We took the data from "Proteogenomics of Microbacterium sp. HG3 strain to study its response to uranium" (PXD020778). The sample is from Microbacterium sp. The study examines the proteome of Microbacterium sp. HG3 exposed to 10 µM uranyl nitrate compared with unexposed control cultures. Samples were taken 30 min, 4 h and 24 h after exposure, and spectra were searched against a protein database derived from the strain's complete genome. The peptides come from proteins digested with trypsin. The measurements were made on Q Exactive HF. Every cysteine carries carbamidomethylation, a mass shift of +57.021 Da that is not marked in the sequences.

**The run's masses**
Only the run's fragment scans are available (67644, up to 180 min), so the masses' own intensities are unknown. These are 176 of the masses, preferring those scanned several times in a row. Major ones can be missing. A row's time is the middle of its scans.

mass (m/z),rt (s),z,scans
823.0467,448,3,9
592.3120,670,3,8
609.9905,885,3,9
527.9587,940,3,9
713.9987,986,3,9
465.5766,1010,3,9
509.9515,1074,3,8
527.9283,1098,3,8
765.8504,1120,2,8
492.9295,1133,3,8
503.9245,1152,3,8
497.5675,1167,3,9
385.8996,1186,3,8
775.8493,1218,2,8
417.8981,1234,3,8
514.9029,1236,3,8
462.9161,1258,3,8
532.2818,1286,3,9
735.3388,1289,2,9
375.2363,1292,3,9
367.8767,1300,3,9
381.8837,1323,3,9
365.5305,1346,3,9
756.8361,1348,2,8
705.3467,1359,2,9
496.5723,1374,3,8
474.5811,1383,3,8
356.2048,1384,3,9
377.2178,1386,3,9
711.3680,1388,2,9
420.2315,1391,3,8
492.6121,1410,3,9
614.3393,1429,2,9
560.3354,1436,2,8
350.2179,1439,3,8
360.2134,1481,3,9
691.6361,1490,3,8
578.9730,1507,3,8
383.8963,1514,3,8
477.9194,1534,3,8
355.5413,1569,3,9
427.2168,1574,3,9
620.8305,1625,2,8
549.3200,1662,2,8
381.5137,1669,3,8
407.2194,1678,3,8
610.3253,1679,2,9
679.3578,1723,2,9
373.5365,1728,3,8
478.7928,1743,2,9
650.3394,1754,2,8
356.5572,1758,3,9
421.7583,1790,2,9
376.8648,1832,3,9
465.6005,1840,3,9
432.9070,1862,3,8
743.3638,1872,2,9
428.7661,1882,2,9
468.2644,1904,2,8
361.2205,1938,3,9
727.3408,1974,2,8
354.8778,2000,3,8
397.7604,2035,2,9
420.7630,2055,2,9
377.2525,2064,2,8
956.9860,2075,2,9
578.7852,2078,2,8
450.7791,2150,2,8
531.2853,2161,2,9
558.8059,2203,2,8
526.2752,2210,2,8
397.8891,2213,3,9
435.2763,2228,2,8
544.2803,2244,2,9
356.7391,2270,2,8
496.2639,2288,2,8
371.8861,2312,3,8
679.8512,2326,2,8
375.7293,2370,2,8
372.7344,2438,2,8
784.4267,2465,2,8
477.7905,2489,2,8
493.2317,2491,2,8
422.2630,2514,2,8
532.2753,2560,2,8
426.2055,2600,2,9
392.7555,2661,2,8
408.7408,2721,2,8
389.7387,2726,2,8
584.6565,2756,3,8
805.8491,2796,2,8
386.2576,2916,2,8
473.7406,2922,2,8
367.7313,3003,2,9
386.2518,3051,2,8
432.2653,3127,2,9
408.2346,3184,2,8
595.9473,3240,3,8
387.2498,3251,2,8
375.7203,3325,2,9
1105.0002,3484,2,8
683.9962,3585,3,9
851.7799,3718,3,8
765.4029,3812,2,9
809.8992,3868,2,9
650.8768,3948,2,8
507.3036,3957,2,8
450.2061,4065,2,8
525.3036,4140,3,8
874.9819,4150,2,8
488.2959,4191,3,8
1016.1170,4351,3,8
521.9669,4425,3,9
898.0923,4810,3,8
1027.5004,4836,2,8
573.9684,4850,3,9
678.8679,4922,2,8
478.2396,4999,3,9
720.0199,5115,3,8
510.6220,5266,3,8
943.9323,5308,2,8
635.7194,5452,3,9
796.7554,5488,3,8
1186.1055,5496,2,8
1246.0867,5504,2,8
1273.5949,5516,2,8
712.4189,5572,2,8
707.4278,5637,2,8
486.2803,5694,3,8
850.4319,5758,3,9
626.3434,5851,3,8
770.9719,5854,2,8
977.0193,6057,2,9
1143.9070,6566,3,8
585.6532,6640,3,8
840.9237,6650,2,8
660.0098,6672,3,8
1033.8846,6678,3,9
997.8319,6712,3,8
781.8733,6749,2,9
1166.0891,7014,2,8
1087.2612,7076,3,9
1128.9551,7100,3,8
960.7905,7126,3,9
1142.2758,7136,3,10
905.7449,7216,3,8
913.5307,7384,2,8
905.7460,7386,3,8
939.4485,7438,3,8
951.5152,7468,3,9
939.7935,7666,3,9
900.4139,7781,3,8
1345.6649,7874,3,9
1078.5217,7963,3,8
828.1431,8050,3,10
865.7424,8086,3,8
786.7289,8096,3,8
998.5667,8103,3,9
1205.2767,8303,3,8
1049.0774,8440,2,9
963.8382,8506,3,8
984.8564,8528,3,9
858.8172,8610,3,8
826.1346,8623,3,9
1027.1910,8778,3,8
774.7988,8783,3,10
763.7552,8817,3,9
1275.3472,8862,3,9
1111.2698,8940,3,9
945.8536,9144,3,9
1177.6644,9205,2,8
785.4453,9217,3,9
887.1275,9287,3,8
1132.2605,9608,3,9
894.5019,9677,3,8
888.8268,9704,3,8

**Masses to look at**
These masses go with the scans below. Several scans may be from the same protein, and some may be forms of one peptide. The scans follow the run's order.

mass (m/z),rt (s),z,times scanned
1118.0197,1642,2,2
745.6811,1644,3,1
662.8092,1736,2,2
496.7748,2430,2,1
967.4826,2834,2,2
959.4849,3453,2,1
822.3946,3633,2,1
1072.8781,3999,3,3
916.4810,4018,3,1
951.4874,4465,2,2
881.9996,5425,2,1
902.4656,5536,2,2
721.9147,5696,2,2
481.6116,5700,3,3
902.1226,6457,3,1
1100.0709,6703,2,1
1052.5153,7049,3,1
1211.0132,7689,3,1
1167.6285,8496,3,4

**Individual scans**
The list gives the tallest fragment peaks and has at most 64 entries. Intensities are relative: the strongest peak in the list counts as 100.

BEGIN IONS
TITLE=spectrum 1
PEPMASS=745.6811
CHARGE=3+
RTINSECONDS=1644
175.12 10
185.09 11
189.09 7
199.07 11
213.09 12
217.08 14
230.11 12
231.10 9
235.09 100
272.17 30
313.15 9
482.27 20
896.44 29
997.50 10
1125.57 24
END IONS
Matches:
- RPVEPSTETQTTQISDTESE (90%)
Fragment annotation:
185.09 → internal PS
189.09 → internal ST
213.09 → internal TE-H2O
217.08 → y2-H2O+
230.11 → internal TQ
231.10 → internal TE
235.09 → y2+
482.27 → b4+
896.44 → b8+
997.50 → b9+
1125.57 → b10+

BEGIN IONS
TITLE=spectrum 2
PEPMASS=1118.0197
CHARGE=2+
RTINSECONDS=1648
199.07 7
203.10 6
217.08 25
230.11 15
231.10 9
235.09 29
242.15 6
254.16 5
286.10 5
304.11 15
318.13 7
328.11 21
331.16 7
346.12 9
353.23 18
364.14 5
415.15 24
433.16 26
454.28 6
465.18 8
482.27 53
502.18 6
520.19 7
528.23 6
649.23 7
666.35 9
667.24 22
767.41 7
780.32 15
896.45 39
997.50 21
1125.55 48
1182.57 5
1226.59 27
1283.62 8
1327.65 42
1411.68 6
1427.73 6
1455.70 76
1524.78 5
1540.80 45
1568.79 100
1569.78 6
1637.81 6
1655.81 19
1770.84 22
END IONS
Same neutral mass as scan 1, at another charge and at about the same time. Recurring here: that scan's b4+, b8+, b9+, b10+ and y2+.
Matches:
- RPVEPSTETQTTQISDTESE (99%)
Fragment annotation:
203.10 → internal TT
217.08 → y2-H2O+
230.11 → internal TQ
231.10 → internal TE
235.09 → y2+
242.15 → internal QI
254.16 → b2+
286.10 → internal SDT-H2O
304.11 → internal SDT
318.13 → internal STE
331.16 → internal TQT
346.12 → y3-H2O+
353.23 → b3+
364.14 → y3+
433.16 → internal SDTE
454.28 → a4+
465.18 → y4+
482.27 → b4+
649.23 → y6-H2O+
666.35 → b6+
667.24 → y6+
767.41 → b7+
780.32 → y7+
896.45 → b8+
997.50 → b9+
1125.55 → b10+
1226.59 → b11+
1327.65 → b12+
1455.70 → b13+
1540.80 → a14+
1568.79 → b14+
1637.81 → b15-H2O+
1655.81 → b15+
1770.84 → b16+

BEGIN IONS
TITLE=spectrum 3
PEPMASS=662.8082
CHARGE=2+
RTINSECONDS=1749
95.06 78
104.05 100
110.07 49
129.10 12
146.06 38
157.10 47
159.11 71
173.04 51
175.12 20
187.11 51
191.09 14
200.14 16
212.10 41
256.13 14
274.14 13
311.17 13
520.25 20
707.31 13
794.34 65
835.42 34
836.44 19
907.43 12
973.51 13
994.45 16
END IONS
Matches:
- VGSSSISGDSSWR (99%)
Fragment annotation:
129.10 → a2+
157.10 → b2+
175.12 → y1+
707.31 → y6+
794.34 → y7+
907.43 → y8+
994.45 → y9+

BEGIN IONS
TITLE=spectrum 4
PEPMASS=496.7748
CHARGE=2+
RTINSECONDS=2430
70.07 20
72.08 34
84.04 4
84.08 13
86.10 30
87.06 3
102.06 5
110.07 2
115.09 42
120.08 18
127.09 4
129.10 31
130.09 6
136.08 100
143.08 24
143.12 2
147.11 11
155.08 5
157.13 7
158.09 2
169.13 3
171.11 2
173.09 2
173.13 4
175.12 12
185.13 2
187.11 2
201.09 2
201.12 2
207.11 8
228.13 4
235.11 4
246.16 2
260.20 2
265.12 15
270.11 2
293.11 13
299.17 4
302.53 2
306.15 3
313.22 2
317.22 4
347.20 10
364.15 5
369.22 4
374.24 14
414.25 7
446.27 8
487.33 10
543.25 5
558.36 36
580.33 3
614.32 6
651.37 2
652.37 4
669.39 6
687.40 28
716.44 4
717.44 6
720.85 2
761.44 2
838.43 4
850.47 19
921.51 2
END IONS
Matches:
- AAYEALGGLK (99%)
Fragment annotation:
84.04 → E-H2O immonium
84.08 → K-NH3 immonium
86.10 → L/I immonium
102.06 → E immonium
115.09 → a2+
129.10 → y1-H2O+
130.09 → y1-NH3+
136.08 → Y immonium
143.08 → b2+
143.12 → internal LG-CO
147.11 → y1+
157.13 → internal AL-CO
171.11 → internal LG
173.09 → internal EA-CO
185.13 → internal AL
201.09 → internal EA
207.11 → internal AY-CO
228.13 → internal LGG
235.11 → internal AY
260.20 → y2+
265.12 → internal YE-CO
293.11 → internal YE
299.17 → internal ALGG
306.15 → b3+
317.22 → y3+
364.15 → internal AYE
374.24 → y4+
487.33 → y5+
558.36 → y6+
669.39 → y7-H2O+
687.40 → y7+
850.47 → y8+
921.51 → y9+

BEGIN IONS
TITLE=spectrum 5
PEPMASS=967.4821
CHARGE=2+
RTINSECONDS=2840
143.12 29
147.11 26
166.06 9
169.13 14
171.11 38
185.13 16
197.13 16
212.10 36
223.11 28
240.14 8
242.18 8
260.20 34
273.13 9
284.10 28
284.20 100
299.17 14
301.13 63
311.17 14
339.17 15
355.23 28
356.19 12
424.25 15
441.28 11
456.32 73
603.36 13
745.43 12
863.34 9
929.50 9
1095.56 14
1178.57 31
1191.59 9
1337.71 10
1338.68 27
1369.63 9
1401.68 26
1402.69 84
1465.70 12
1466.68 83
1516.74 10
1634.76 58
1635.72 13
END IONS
Matches:
- GIIANPNCTTM[Oxidation]AAM[Oxidation]PVLK (99%)
Source protein: Aspartate-semialdehyde dehydrogenase (NMQ05_13960, A0ACD4B3T0, Microbacterium maritypicum)
Fragment annotation:
143.12 → a2+
147.11 → y1+
171.11 → b2+
242.18 → y2-H2O+
260.20 → y2+
284.20 → b3+
299.17 → internal IAN
355.23 → b4+
456.32 → y4+
603.36 → y5+
745.43 → y7+
1401.68 → y13-CH4SO+
1465.70 → y13+

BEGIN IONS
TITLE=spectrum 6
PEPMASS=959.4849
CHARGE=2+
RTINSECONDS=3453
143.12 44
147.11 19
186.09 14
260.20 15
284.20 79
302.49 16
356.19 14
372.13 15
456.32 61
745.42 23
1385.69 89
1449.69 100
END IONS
Against scan 5, this peptide measures about 15.99 Da lighter. Shared peaks include scan 5's b3+, y1+, y2+, y4+ and y7+. Moved by the same mass: that scan's y13+ to 1449.69.
Matches:
- GIIANPNCTTMAAM[Oxidation]PVLK (75%)
- GIIANPNCTTM[Oxidation]AAMPVLK (15%)
Source protein: Aspartate-semialdehyde dehydrogenase (NMQ05_13960, A0ACD4B3T0, Microbacterium maritypicum)
Fragment annotation (top candidate):
143.12 → a2+
147.11 → y1+
186.09 → internal AN
260.20 → y2+
284.20 → b3+
372.13 → internal PNC
456.32 → y4+
745.42 → y7+
1385.69 → y13-CH4SO+
1449.69 → y13+

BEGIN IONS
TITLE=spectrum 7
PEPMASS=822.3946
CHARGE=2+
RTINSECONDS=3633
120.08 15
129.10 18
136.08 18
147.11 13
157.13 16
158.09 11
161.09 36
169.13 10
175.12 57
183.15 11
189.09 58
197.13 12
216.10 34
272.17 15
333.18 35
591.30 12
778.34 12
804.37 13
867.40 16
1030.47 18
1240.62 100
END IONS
Matches:
- TSSQPLYFESIDEK (90%)
Fragment annotation:
120.08 → F immonium
129.10 → y1-H2O+
136.08 → Y immonium
147.11 → y1+
161.09 → a2+
189.09 → b2+
216.10 → internal SQ
591.30 → y5+
867.40 → y7+
1030.47 → y8+
1240.62 → y10+

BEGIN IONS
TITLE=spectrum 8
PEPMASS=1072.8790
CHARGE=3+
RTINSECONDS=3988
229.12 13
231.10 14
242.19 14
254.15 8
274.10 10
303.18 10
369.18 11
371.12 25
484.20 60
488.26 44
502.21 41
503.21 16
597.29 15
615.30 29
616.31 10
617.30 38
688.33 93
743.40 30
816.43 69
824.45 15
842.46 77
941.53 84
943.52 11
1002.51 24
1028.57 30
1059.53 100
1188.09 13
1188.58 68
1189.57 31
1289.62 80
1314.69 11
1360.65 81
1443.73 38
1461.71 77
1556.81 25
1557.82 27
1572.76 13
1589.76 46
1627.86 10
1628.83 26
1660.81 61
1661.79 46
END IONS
Matches:
- IDDGTLKVVSGQTEIAQTATEGWKAENAQR (99%)
Fragment annotation:
229.12 → b2+
231.10 → internal TE
242.19 → internal LK
274.10 → internal DGT
303.18 → y2+
484.20 → b5-H2O+
488.26 → y4+
502.21 → b5+
597.29 → b6-H2O+
615.30 → b6+
617.30 → y5+
688.33 → y6+
743.40 → b7+
816.43 → y7+
824.45 → b8-H2O+
842.46 → b8+
941.53 → b9+
1002.51 → y8+
1028.57 → b10+
1059.53 → y9+
1188.09 → y22++
1188.58 → y10+
1289.62 → y11+
1314.69 → b13+
1360.65 → y12+
1443.73 → b14+
1461.71 → y13+
1556.81 → b15+
1557.82 → b15+ isotope
1572.76 → y14-NH3+
1589.76 → y14+
1627.86 → b16+
1660.81 → y15+

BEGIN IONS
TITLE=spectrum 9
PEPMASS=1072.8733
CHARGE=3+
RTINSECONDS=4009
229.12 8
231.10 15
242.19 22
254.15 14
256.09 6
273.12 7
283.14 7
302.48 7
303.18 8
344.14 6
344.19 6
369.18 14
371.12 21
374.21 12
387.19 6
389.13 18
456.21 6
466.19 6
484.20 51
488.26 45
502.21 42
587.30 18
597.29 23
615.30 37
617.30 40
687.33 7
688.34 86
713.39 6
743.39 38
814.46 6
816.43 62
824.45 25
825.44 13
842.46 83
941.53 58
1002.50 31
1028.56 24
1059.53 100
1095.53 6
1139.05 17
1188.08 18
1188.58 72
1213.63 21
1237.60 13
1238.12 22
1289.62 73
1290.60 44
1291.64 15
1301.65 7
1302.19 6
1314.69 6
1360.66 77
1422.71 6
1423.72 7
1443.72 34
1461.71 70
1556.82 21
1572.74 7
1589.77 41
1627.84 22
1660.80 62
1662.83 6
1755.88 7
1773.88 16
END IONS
Same precursor as scan 8 and at about the same time. Shared peaks include that scan's y9+, y10+, y11+, y12+, y13+, y14+, y15+ and y22++.
Matches:
- IDDGTLKVVSGQTEIAQTATEGWKAENAQR (99%)
Fragment annotation:
229.12 → b2+
231.10 → internal TE
242.19 → internal LK
273.12 → internal SGQ
303.18 → y2+
344.14 → b3+
374.21 → y3+
387.19 → internal DGTL
389.13 → internal DDGT
484.20 → b5-H2O+
488.26 → y4+
502.21 → b5+
587.30 → a6+
597.29 → b6-H2O+
615.30 → b6+
617.30 → y5+
688.34 → y6+
743.39 → b7+
816.43 → y7+
824.45 → b8-H2O+
825.44 → b8-NH3+
842.46 → b8+
941.53 → b9+
1002.50 → y8+
1028.56 → b10+
1059.53 → y9+
1188.08 → y22++
1188.58 → y10+
1213.63 → b12+
1237.60 → y23++
1289.62 → y11+
1291.64 → b25-H2O++
1301.65 → y24++
1314.69 → b13+
1360.66 → y12+
1443.72 → b14+
1461.71 → y13+
1556.82 → b15+
1572.74 → y14-NH3+
1589.77 → y14+
1627.84 → b16+
1660.80 → y15+
1755.88 → b17+
1773.88 → y16+

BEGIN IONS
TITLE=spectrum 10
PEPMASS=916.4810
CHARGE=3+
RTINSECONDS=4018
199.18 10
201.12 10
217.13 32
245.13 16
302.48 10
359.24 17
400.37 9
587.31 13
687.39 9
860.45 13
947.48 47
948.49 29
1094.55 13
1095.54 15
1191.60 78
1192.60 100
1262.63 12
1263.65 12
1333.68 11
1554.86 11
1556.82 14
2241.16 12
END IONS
Matches:
- LGYSGLSHLKQEVAAPFSSSVSPEVR selected as M+2 (90%)
Fragment annotation:
587.31 → y5+
860.45 → y8+
947.48 → y9+
1094.55 → y10+
1191.60 → y11+
1192.60 → y11+ isotope
1262.63 → y12+
1333.68 → y13+

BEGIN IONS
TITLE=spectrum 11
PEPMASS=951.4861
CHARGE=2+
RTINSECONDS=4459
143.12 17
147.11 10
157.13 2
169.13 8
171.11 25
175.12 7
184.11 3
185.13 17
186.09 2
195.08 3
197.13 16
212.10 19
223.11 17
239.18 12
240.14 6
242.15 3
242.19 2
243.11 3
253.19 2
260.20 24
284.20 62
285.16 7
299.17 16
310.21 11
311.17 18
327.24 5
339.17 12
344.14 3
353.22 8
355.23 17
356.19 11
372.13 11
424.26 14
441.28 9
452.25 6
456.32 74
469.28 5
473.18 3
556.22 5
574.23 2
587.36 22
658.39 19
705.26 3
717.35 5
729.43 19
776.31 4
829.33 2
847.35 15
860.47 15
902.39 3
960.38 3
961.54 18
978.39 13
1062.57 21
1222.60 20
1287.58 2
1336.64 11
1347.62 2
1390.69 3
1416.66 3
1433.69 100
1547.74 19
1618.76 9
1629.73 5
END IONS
Against scan 5, the neutral mass is about 31.99 Da lighter. The peaks in common include scan 5's b2+, b3+, b4+, y1+, y2+ and y4+. Moved by the same mass: that scan's y13+ to 1433.69.
Matches:
- GIIANPNCTTMAAMPVLK (99%)
Source protein: Aspartate-semialdehyde dehydrogenase (NMQ05_13960, A0ACD4B3T0, Microbacterium maritypicum)
Fragment annotation:
143.12 → a2+
147.11 → y1+
157.13 → internal IA-CO
169.13 → internal PV-CO
171.11 → b2+
184.11 → internal NP-CO
185.13 → internal IA
186.09 → internal AN
197.13 → internal PV
212.10 → internal NP
242.19 → y2-H2O+
260.20 → y2+
284.20 → b3+
299.17 → internal IAN
310.21 → internal PVL
327.24 → a4+
355.23 → b4+
372.13 → internal PNC
441.28 → a5+
452.25 → b5-NH3+
456.32 → y4+
469.28 → b5+
473.18 → internal PNCT
574.23 → internal PNCTT
587.36 → y5+
658.39 → y6+
705.26 → internal PNCTTM
717.35 → y13++
729.43 → y7+
860.47 → y8+
1062.57 → y10+
1222.60 → y11+
1336.64 → y12+
1416.66 → y13-NH3+
1433.69 → y13+
1547.74 → y14+
1618.76 → y15+

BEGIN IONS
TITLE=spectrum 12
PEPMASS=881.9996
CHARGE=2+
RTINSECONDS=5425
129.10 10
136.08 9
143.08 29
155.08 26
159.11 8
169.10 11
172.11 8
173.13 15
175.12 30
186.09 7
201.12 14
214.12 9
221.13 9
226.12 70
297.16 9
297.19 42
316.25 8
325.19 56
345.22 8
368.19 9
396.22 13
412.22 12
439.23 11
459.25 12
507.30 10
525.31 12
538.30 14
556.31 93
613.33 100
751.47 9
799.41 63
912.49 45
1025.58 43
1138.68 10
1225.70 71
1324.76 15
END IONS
Matches:
- AAAPGAVSIILWGPPGTGK (99%)
Fragment annotation:
129.10 → y1-H2O+
143.08 → b2+
155.08 → internal PG
169.10 → internal AP
173.13 → internal SI-CO
201.12 → internal SI
214.12 → b3+
226.12 → internal APG
297.16 → internal AAPG
325.19 → internal PGAV
368.19 → b5+
412.22 → internal PGAVS
439.23 → b6+
459.25 → y5+
525.31 → internal PGAVSI
538.30 → b7+
556.31 → y6+
613.33 → y7+
799.41 → y8+
912.49 → y9+
1025.58 → y10+
1225.70 → y12+
1324.76 → y13+

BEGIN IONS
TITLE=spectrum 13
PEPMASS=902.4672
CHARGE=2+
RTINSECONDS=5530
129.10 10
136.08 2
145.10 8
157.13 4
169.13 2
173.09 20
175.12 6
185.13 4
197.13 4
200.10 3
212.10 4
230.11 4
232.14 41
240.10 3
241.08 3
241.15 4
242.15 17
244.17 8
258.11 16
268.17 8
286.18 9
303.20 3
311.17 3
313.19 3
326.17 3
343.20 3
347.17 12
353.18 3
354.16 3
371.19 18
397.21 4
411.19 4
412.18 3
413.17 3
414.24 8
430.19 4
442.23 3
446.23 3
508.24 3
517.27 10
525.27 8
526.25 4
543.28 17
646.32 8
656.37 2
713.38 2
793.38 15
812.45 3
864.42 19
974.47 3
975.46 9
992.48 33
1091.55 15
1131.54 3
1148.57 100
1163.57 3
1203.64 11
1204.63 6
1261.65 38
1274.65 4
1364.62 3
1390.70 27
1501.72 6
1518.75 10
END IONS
Matches:
- TAIQEIGVQAFEAVDGR (99%)
Fragment annotation:
145.10 → a2+
157.13 → internal AI-CO
173.09 → b2+
175.12 → y1+
185.13 → internal AI
200.10 → internal QA
230.11 → internal QE-CO
232.14 → y2+
240.10 → internal QE-H2O
242.15 → internal IQ
258.11 → internal QE
268.17 → b3-H2O+
286.18 → b3+
313.19 → internal AIQ
347.17 → y3+
353.18 → internal IQE-H2O
371.19 → internal IQE
397.21 → b4-NH3+
414.24 → b4+
442.23 → internal AIQE
446.23 → y4+
517.27 → y5+
525.27 → b5-H2O+
526.25 → b5-NH3+
543.28 → b5+
646.32 → y6+
656.37 → b6+
713.38 → b7+
793.38 → y7+
812.45 → b8+
864.42 → y8+
974.47 → y9-H2O+
975.46 → y9-NH3+
992.48 → y9+
1091.55 → y10+
1131.54 → y11-NH3+
1148.57 → y11+
1261.65 → y12+
1390.70 → y13+
1501.72 → y14-NH3+
1518.75 → y14+

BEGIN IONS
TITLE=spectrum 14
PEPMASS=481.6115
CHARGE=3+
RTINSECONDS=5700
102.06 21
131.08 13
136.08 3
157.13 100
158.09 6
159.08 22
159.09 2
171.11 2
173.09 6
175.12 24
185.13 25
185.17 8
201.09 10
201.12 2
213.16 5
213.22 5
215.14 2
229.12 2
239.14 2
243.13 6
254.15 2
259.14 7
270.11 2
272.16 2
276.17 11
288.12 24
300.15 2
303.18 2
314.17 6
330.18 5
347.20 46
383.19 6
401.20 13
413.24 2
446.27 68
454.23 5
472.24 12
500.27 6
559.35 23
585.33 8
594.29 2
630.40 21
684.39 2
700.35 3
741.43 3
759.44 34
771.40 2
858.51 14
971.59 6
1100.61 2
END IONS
Matches:
- AISAELVEAIVATR (95%)
Fragment annotation:
102.06 → E immonium
131.08 → internal SA-CO
157.13 → a2+
158.09 → y1-NH3+
159.08 → internal SA
171.11 → internal VA
173.09 → internal AT
175.12 → y1+
185.13 → b2+
185.17 → internal LV-CO
201.09 → internal AE
201.12 → internal IS
213.16 → internal LV
215.14 → internal EL-CO
229.12 → internal VE
243.13 → internal EL
254.15 → b3-H2O+
259.14 → y2-NH3+
270.11 → internal SAE-H2O
272.16 → b3+
276.17 → y2+
288.12 → internal SAE
300.15 → internal VEA
314.17 → internal AEL
330.18 → y3-NH3+
347.20 → y3+
401.20 → internal ISAE
413.24 → internal AELV
446.27 → y4+
454.23 → b5-H2O+
472.24 → b5+
559.35 → y5+
585.33 → b6+
630.40 → y6+
684.39 → b7+
741.43 → y7-H2O+
759.44 → y7+
858.51 → y8+
971.59 → y9+

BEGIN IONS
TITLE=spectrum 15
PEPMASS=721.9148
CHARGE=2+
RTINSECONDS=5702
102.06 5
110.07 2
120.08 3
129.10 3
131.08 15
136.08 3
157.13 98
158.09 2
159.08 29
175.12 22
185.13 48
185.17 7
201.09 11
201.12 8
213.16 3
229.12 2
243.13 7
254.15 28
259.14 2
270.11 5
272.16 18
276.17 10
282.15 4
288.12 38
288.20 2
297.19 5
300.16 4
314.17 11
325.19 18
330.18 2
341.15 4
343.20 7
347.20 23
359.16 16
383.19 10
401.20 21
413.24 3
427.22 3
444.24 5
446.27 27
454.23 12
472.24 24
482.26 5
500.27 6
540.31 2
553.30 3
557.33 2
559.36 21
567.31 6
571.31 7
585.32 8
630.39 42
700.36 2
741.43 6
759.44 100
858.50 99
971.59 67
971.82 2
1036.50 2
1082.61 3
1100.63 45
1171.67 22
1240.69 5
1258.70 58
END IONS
The same neutral mass as scan 14, at another charge and at about the same time. Recurring here: that scan's y2+, y3+, y4+, y5+, y6+, y7+, y8+ and y9+.
Matches:
- AISAELVEAIVATR (99%)
Fragment annotation:
102.06 → E immonium
131.08 → internal SA-CO
157.13 → a2+
158.09 → y1-NH3+
159.08 → internal SA
175.12 → y1+
185.13 → b2+
185.17 → internal LV-CO
201.09 → internal AE
201.12 → internal IS
213.16 → internal LV
229.12 → internal VE
243.13 → internal EL
254.15 → b3-H2O+
259.14 → y2-NH3+
270.11 → internal SAE-H2O
272.16 → b3+
276.17 → y2+
288.12 → internal SAE
300.16 → internal VEA
314.17 → internal AEL
325.19 → b4-H2O+
330.18 → y3-NH3+
343.20 → b4+
347.20 → y3+
401.20 → internal ISAE
413.24 → internal AELV
444.24 → a5+
446.27 → y4+
454.23 → b5-H2O+
472.24 → b5+
557.33 → a6+
559.36 → y5+
567.31 → b6-H2O+
585.32 → b6+
630.39 → y6+
741.43 → y7-H2O+
759.44 → y7+
858.50 → y8+
971.59 → y9+
1082.61 → y10-H2O+
1100.63 → y10+
1171.67 → y11+
1240.69 → y12-H2O+
1258.70 → y12+

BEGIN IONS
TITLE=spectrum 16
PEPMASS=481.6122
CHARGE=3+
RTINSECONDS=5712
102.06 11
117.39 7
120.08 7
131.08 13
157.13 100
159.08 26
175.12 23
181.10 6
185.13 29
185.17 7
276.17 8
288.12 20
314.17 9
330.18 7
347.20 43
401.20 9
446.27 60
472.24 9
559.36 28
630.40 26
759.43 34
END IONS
Same neutral mass as scan 15, at another charge and at about the same time. Recurring here: scan 15's b5+, y1+, y2+, y3+, y4+, y5+, y6+ and y7+.
Matches:
- AISAELVEAIVATR (99%)
Fragment annotation:
102.06 → E immonium
131.08 → internal SA-CO
157.13 → a2+
159.08 → internal SA
175.12 → y1+
185.13 → b2+
276.17 → y2+
288.12 → internal SAE
314.17 → internal AEL
330.18 → y3-NH3+
347.20 → y3+
401.20 → internal ISAE
446.27 → y4+
472.24 → b5+
559.36 → y5+
630.40 → y6+
759.43 → y7+

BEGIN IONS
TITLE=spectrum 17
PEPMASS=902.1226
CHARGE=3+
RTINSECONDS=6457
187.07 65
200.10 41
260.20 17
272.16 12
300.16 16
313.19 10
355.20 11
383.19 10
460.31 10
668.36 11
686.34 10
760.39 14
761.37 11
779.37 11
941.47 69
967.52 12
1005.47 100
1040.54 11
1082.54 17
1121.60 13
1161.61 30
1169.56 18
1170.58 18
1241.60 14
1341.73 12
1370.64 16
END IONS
Matches:
- AQLTGSQPLATAFEALVPEM[Oxidation]ASGEIR selected as M+1 (60%)
- other (40%)
Fragment annotation:
200.10 → b2+
300.16 → internal GEI
313.19 → b3+
686.34 → b7+
761.37 → y7-H2O+
779.37 → y7+
941.47 → y9-CH4SO+
967.52 → b10+
1005.47 → y9+
1040.54 → y10-CH4SO+
1121.60 → b12-H2O+

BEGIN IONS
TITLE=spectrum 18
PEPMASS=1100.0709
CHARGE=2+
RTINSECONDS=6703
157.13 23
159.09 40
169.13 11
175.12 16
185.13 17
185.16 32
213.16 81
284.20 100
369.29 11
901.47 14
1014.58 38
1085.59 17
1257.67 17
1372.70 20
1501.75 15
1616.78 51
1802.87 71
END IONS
Matches:
- IVALWDEDATALNDRVLDLG (99%)
Fragment annotation:
157.13 → internal AL-CO
159.09 → W immonium
185.13 → internal AL
185.16 → a2+
213.16 → b2+
284.20 → b3+
901.47 → y8+
1014.58 → y9+
1085.59 → y10+
1257.67 → y12+
1372.70 → y13+
1501.75 → y14+
1616.78 → y15+
1802.87 → y16+

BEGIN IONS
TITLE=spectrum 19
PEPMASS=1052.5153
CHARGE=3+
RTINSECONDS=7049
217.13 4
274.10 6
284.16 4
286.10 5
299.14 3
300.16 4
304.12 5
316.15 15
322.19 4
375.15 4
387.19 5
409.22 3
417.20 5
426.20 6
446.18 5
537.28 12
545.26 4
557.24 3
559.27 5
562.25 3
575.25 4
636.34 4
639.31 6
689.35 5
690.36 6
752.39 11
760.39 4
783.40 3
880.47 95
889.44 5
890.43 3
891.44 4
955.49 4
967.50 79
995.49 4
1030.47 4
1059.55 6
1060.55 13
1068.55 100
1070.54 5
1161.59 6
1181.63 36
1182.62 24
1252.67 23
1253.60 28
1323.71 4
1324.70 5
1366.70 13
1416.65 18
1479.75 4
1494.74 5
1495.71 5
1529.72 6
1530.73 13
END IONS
Matches:
- SLDAGMLDEHIAYLTSDAALTSPFVQSFR (99%)
Source protein: SAM-dependent methyltransferase (F6W70_14160, A0AAD3X1M5, Microbacterium maritypicum)
Fragment annotation:
274.10 → internal SDA
286.10 → internal TSD-H2O
300.16 → internal LDA
304.12 → internal TSD
316.15 → b3+
322.19 → y2+
375.15 → internal TSDA
387.19 → b4+
409.22 → y3+
417.20 → internal LTSD
426.20 → b5-H2O+
537.28 → y4+
557.24 → b6-H2O+
575.25 → b6+
636.34 → y5+
783.40 → y6+
880.47 → y7+
967.50 → y8+
1068.55 → y9+
1181.63 → y10+
1252.67 → y11+
1253.60 → b12+
1323.71 → y12+
1416.65 → b13+
1529.72 → b14+

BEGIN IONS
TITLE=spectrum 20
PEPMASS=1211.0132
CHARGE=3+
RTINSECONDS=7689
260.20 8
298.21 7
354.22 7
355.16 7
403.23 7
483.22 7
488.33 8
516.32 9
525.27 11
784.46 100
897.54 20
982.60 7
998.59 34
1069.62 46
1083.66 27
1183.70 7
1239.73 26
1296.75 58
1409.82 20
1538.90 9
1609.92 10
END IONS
Matches:
- ILAAFPQKLTPEQQVGDALAELGGLATLPEANIIK selected as M+1 (85%)
- other (15%)
Fragment annotation:
260.20 → y2+
298.21 → b3+
354.22 → internal PQK
355.16 → internal PEQ
403.23 → internal LAAF
483.22 → internal PEQQ
516.32 → b5+
525.27 → internal PEANI
784.46 → y7+
897.54 → y8+
982.60 → b9+
998.59 → y9+
1069.62 → y10+
1083.66 → b10+
1239.73 → y12+
1296.75 → y13+
1409.82 → y14+
1538.90 → y15+
1609.92 → y16+

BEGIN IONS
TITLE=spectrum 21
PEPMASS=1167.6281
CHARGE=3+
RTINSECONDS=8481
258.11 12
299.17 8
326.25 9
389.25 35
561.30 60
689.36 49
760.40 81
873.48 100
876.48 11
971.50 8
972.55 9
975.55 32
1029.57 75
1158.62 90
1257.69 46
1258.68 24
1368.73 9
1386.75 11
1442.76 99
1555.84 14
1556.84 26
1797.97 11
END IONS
Matches:
- LIVSTYQAVSGSGLAGAQELLGQVEGVLAQGDTLR (90%)
Source protein: Aspartate-semialdehyde dehydrogenase (NMQ05_13960, A0ACD4B3T0, Microbacterium maritypicum)
Fragment annotation:
258.11 → internal QE
299.17 → internal QAV
326.25 → b3+
389.25 → y3+
561.30 → y5+
689.36 → y6+
760.40 → y7+
873.48 → y8+
876.48 → b8+
972.55 → y9+
975.55 → b9+
1029.57 → y10+
1158.62 → y11+
1257.69 → y12+
1368.73 → y13-NH3+
1442.76 → y14+
1555.84 → y15+
1556.84 → y15+ isotope
1797.97 → y17+

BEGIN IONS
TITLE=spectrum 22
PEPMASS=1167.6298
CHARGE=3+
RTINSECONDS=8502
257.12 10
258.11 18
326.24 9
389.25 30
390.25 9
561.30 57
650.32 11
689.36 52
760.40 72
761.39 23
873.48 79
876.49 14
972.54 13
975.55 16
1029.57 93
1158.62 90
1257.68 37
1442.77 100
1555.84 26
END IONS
The same precursor as scan 21 and at about the same time. Shared peaks include that scan's y7+, y8+, y9+, y10+, y11+, y12+, y14+ and y15+.
Matches:
- LIVSTYQAVSGSGLAGAQELLGQVEGVLAQGDTLR (90%)
Source protein: Aspartate-semialdehyde dehydrogenase (NMQ05_13960, A0ACD4B3T0, Microbacterium maritypicum)
Fragment annotation:
257.12 → internal GAQ
258.11 → internal QE
326.24 → b3+
389.25 → y3+
561.30 → y5+
689.36 → y6+
760.40 → y7+
873.48 → y8+
876.49 → b8+
972.54 → y9+
975.55 → b9+
1029.57 → y10+
1158.62 → y11+
1257.68 → y12+
1442.77 → y14+
1555.84 → y15+

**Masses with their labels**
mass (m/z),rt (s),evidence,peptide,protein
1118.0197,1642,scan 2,RPVEPSTETQTTQISDTESE,-
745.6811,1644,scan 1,RPVEPSTETQTTQISDTESE,-
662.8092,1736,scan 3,VGSSSISGDSSWR,-
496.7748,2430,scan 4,AAYEALGGLK,-
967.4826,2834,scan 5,GIIANPNCTTM[Oxidation]AAM[Oxidation]PVLK,Aspartate-semialdehyde dehydrogenase (A0ACD4B3T0)
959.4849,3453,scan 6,GIIANPNCTTMAAM[Oxidation]PVLK (site uncertain),Aspartate-semialdehyde dehydrogenase (A0ACD4B3T0)
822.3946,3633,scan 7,TSSQPLYFESIDEK,-
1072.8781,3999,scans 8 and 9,IDDGTLKVVSGQTEIAQTATEGWKAENAQR,-
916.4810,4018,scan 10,LGYSGLSHLKQEVAAPFSSSVSPEVR selected as M+2,-
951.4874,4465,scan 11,GIIANPNCTTMAAMPVLK,Aspartate-semialdehyde dehydrogenase (A0ACD4B3T0)
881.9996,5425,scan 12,AAAPGAVSIILWGPPGTGK,-
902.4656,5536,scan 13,TAIQEIGVQAFEAVDGR,-
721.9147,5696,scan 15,AISAELVEAIVATR,-
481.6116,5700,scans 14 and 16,AISAELVEAIVATR,-
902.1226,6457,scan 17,AQLTGSQPLATAFEALVPEM[Oxidation]ASGEIR selected as M+1 (uncertain),-
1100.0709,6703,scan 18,IVALWDEDATALNDRVLDLG,-
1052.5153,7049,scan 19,SLDAGMLDEHIAYLTSDAALTSPFVQSFR,SAM-dependent methyltransferase (A0AAD3X1M5)
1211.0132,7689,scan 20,ILAAFPQKLTPEQQVGDALAELGGLATLPEANIIK selected as M+1,-
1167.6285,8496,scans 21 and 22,LIVSTYQAVSGSGLAGAQELLGQVEGVLAQGDTLR,Aspartate-semialdehyde dehydrogenase (A0ACD4B3T0)

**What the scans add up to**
- Scans 5, 6, 11, 21 and 22: 2 peptides of Aspartate-semialdehyde dehydrogenase (NMQ05_13960, A0ACD4B3T0, Microbacterium maritypicum). These scans cover residues 128-145 and 156-190 of its 356 residues.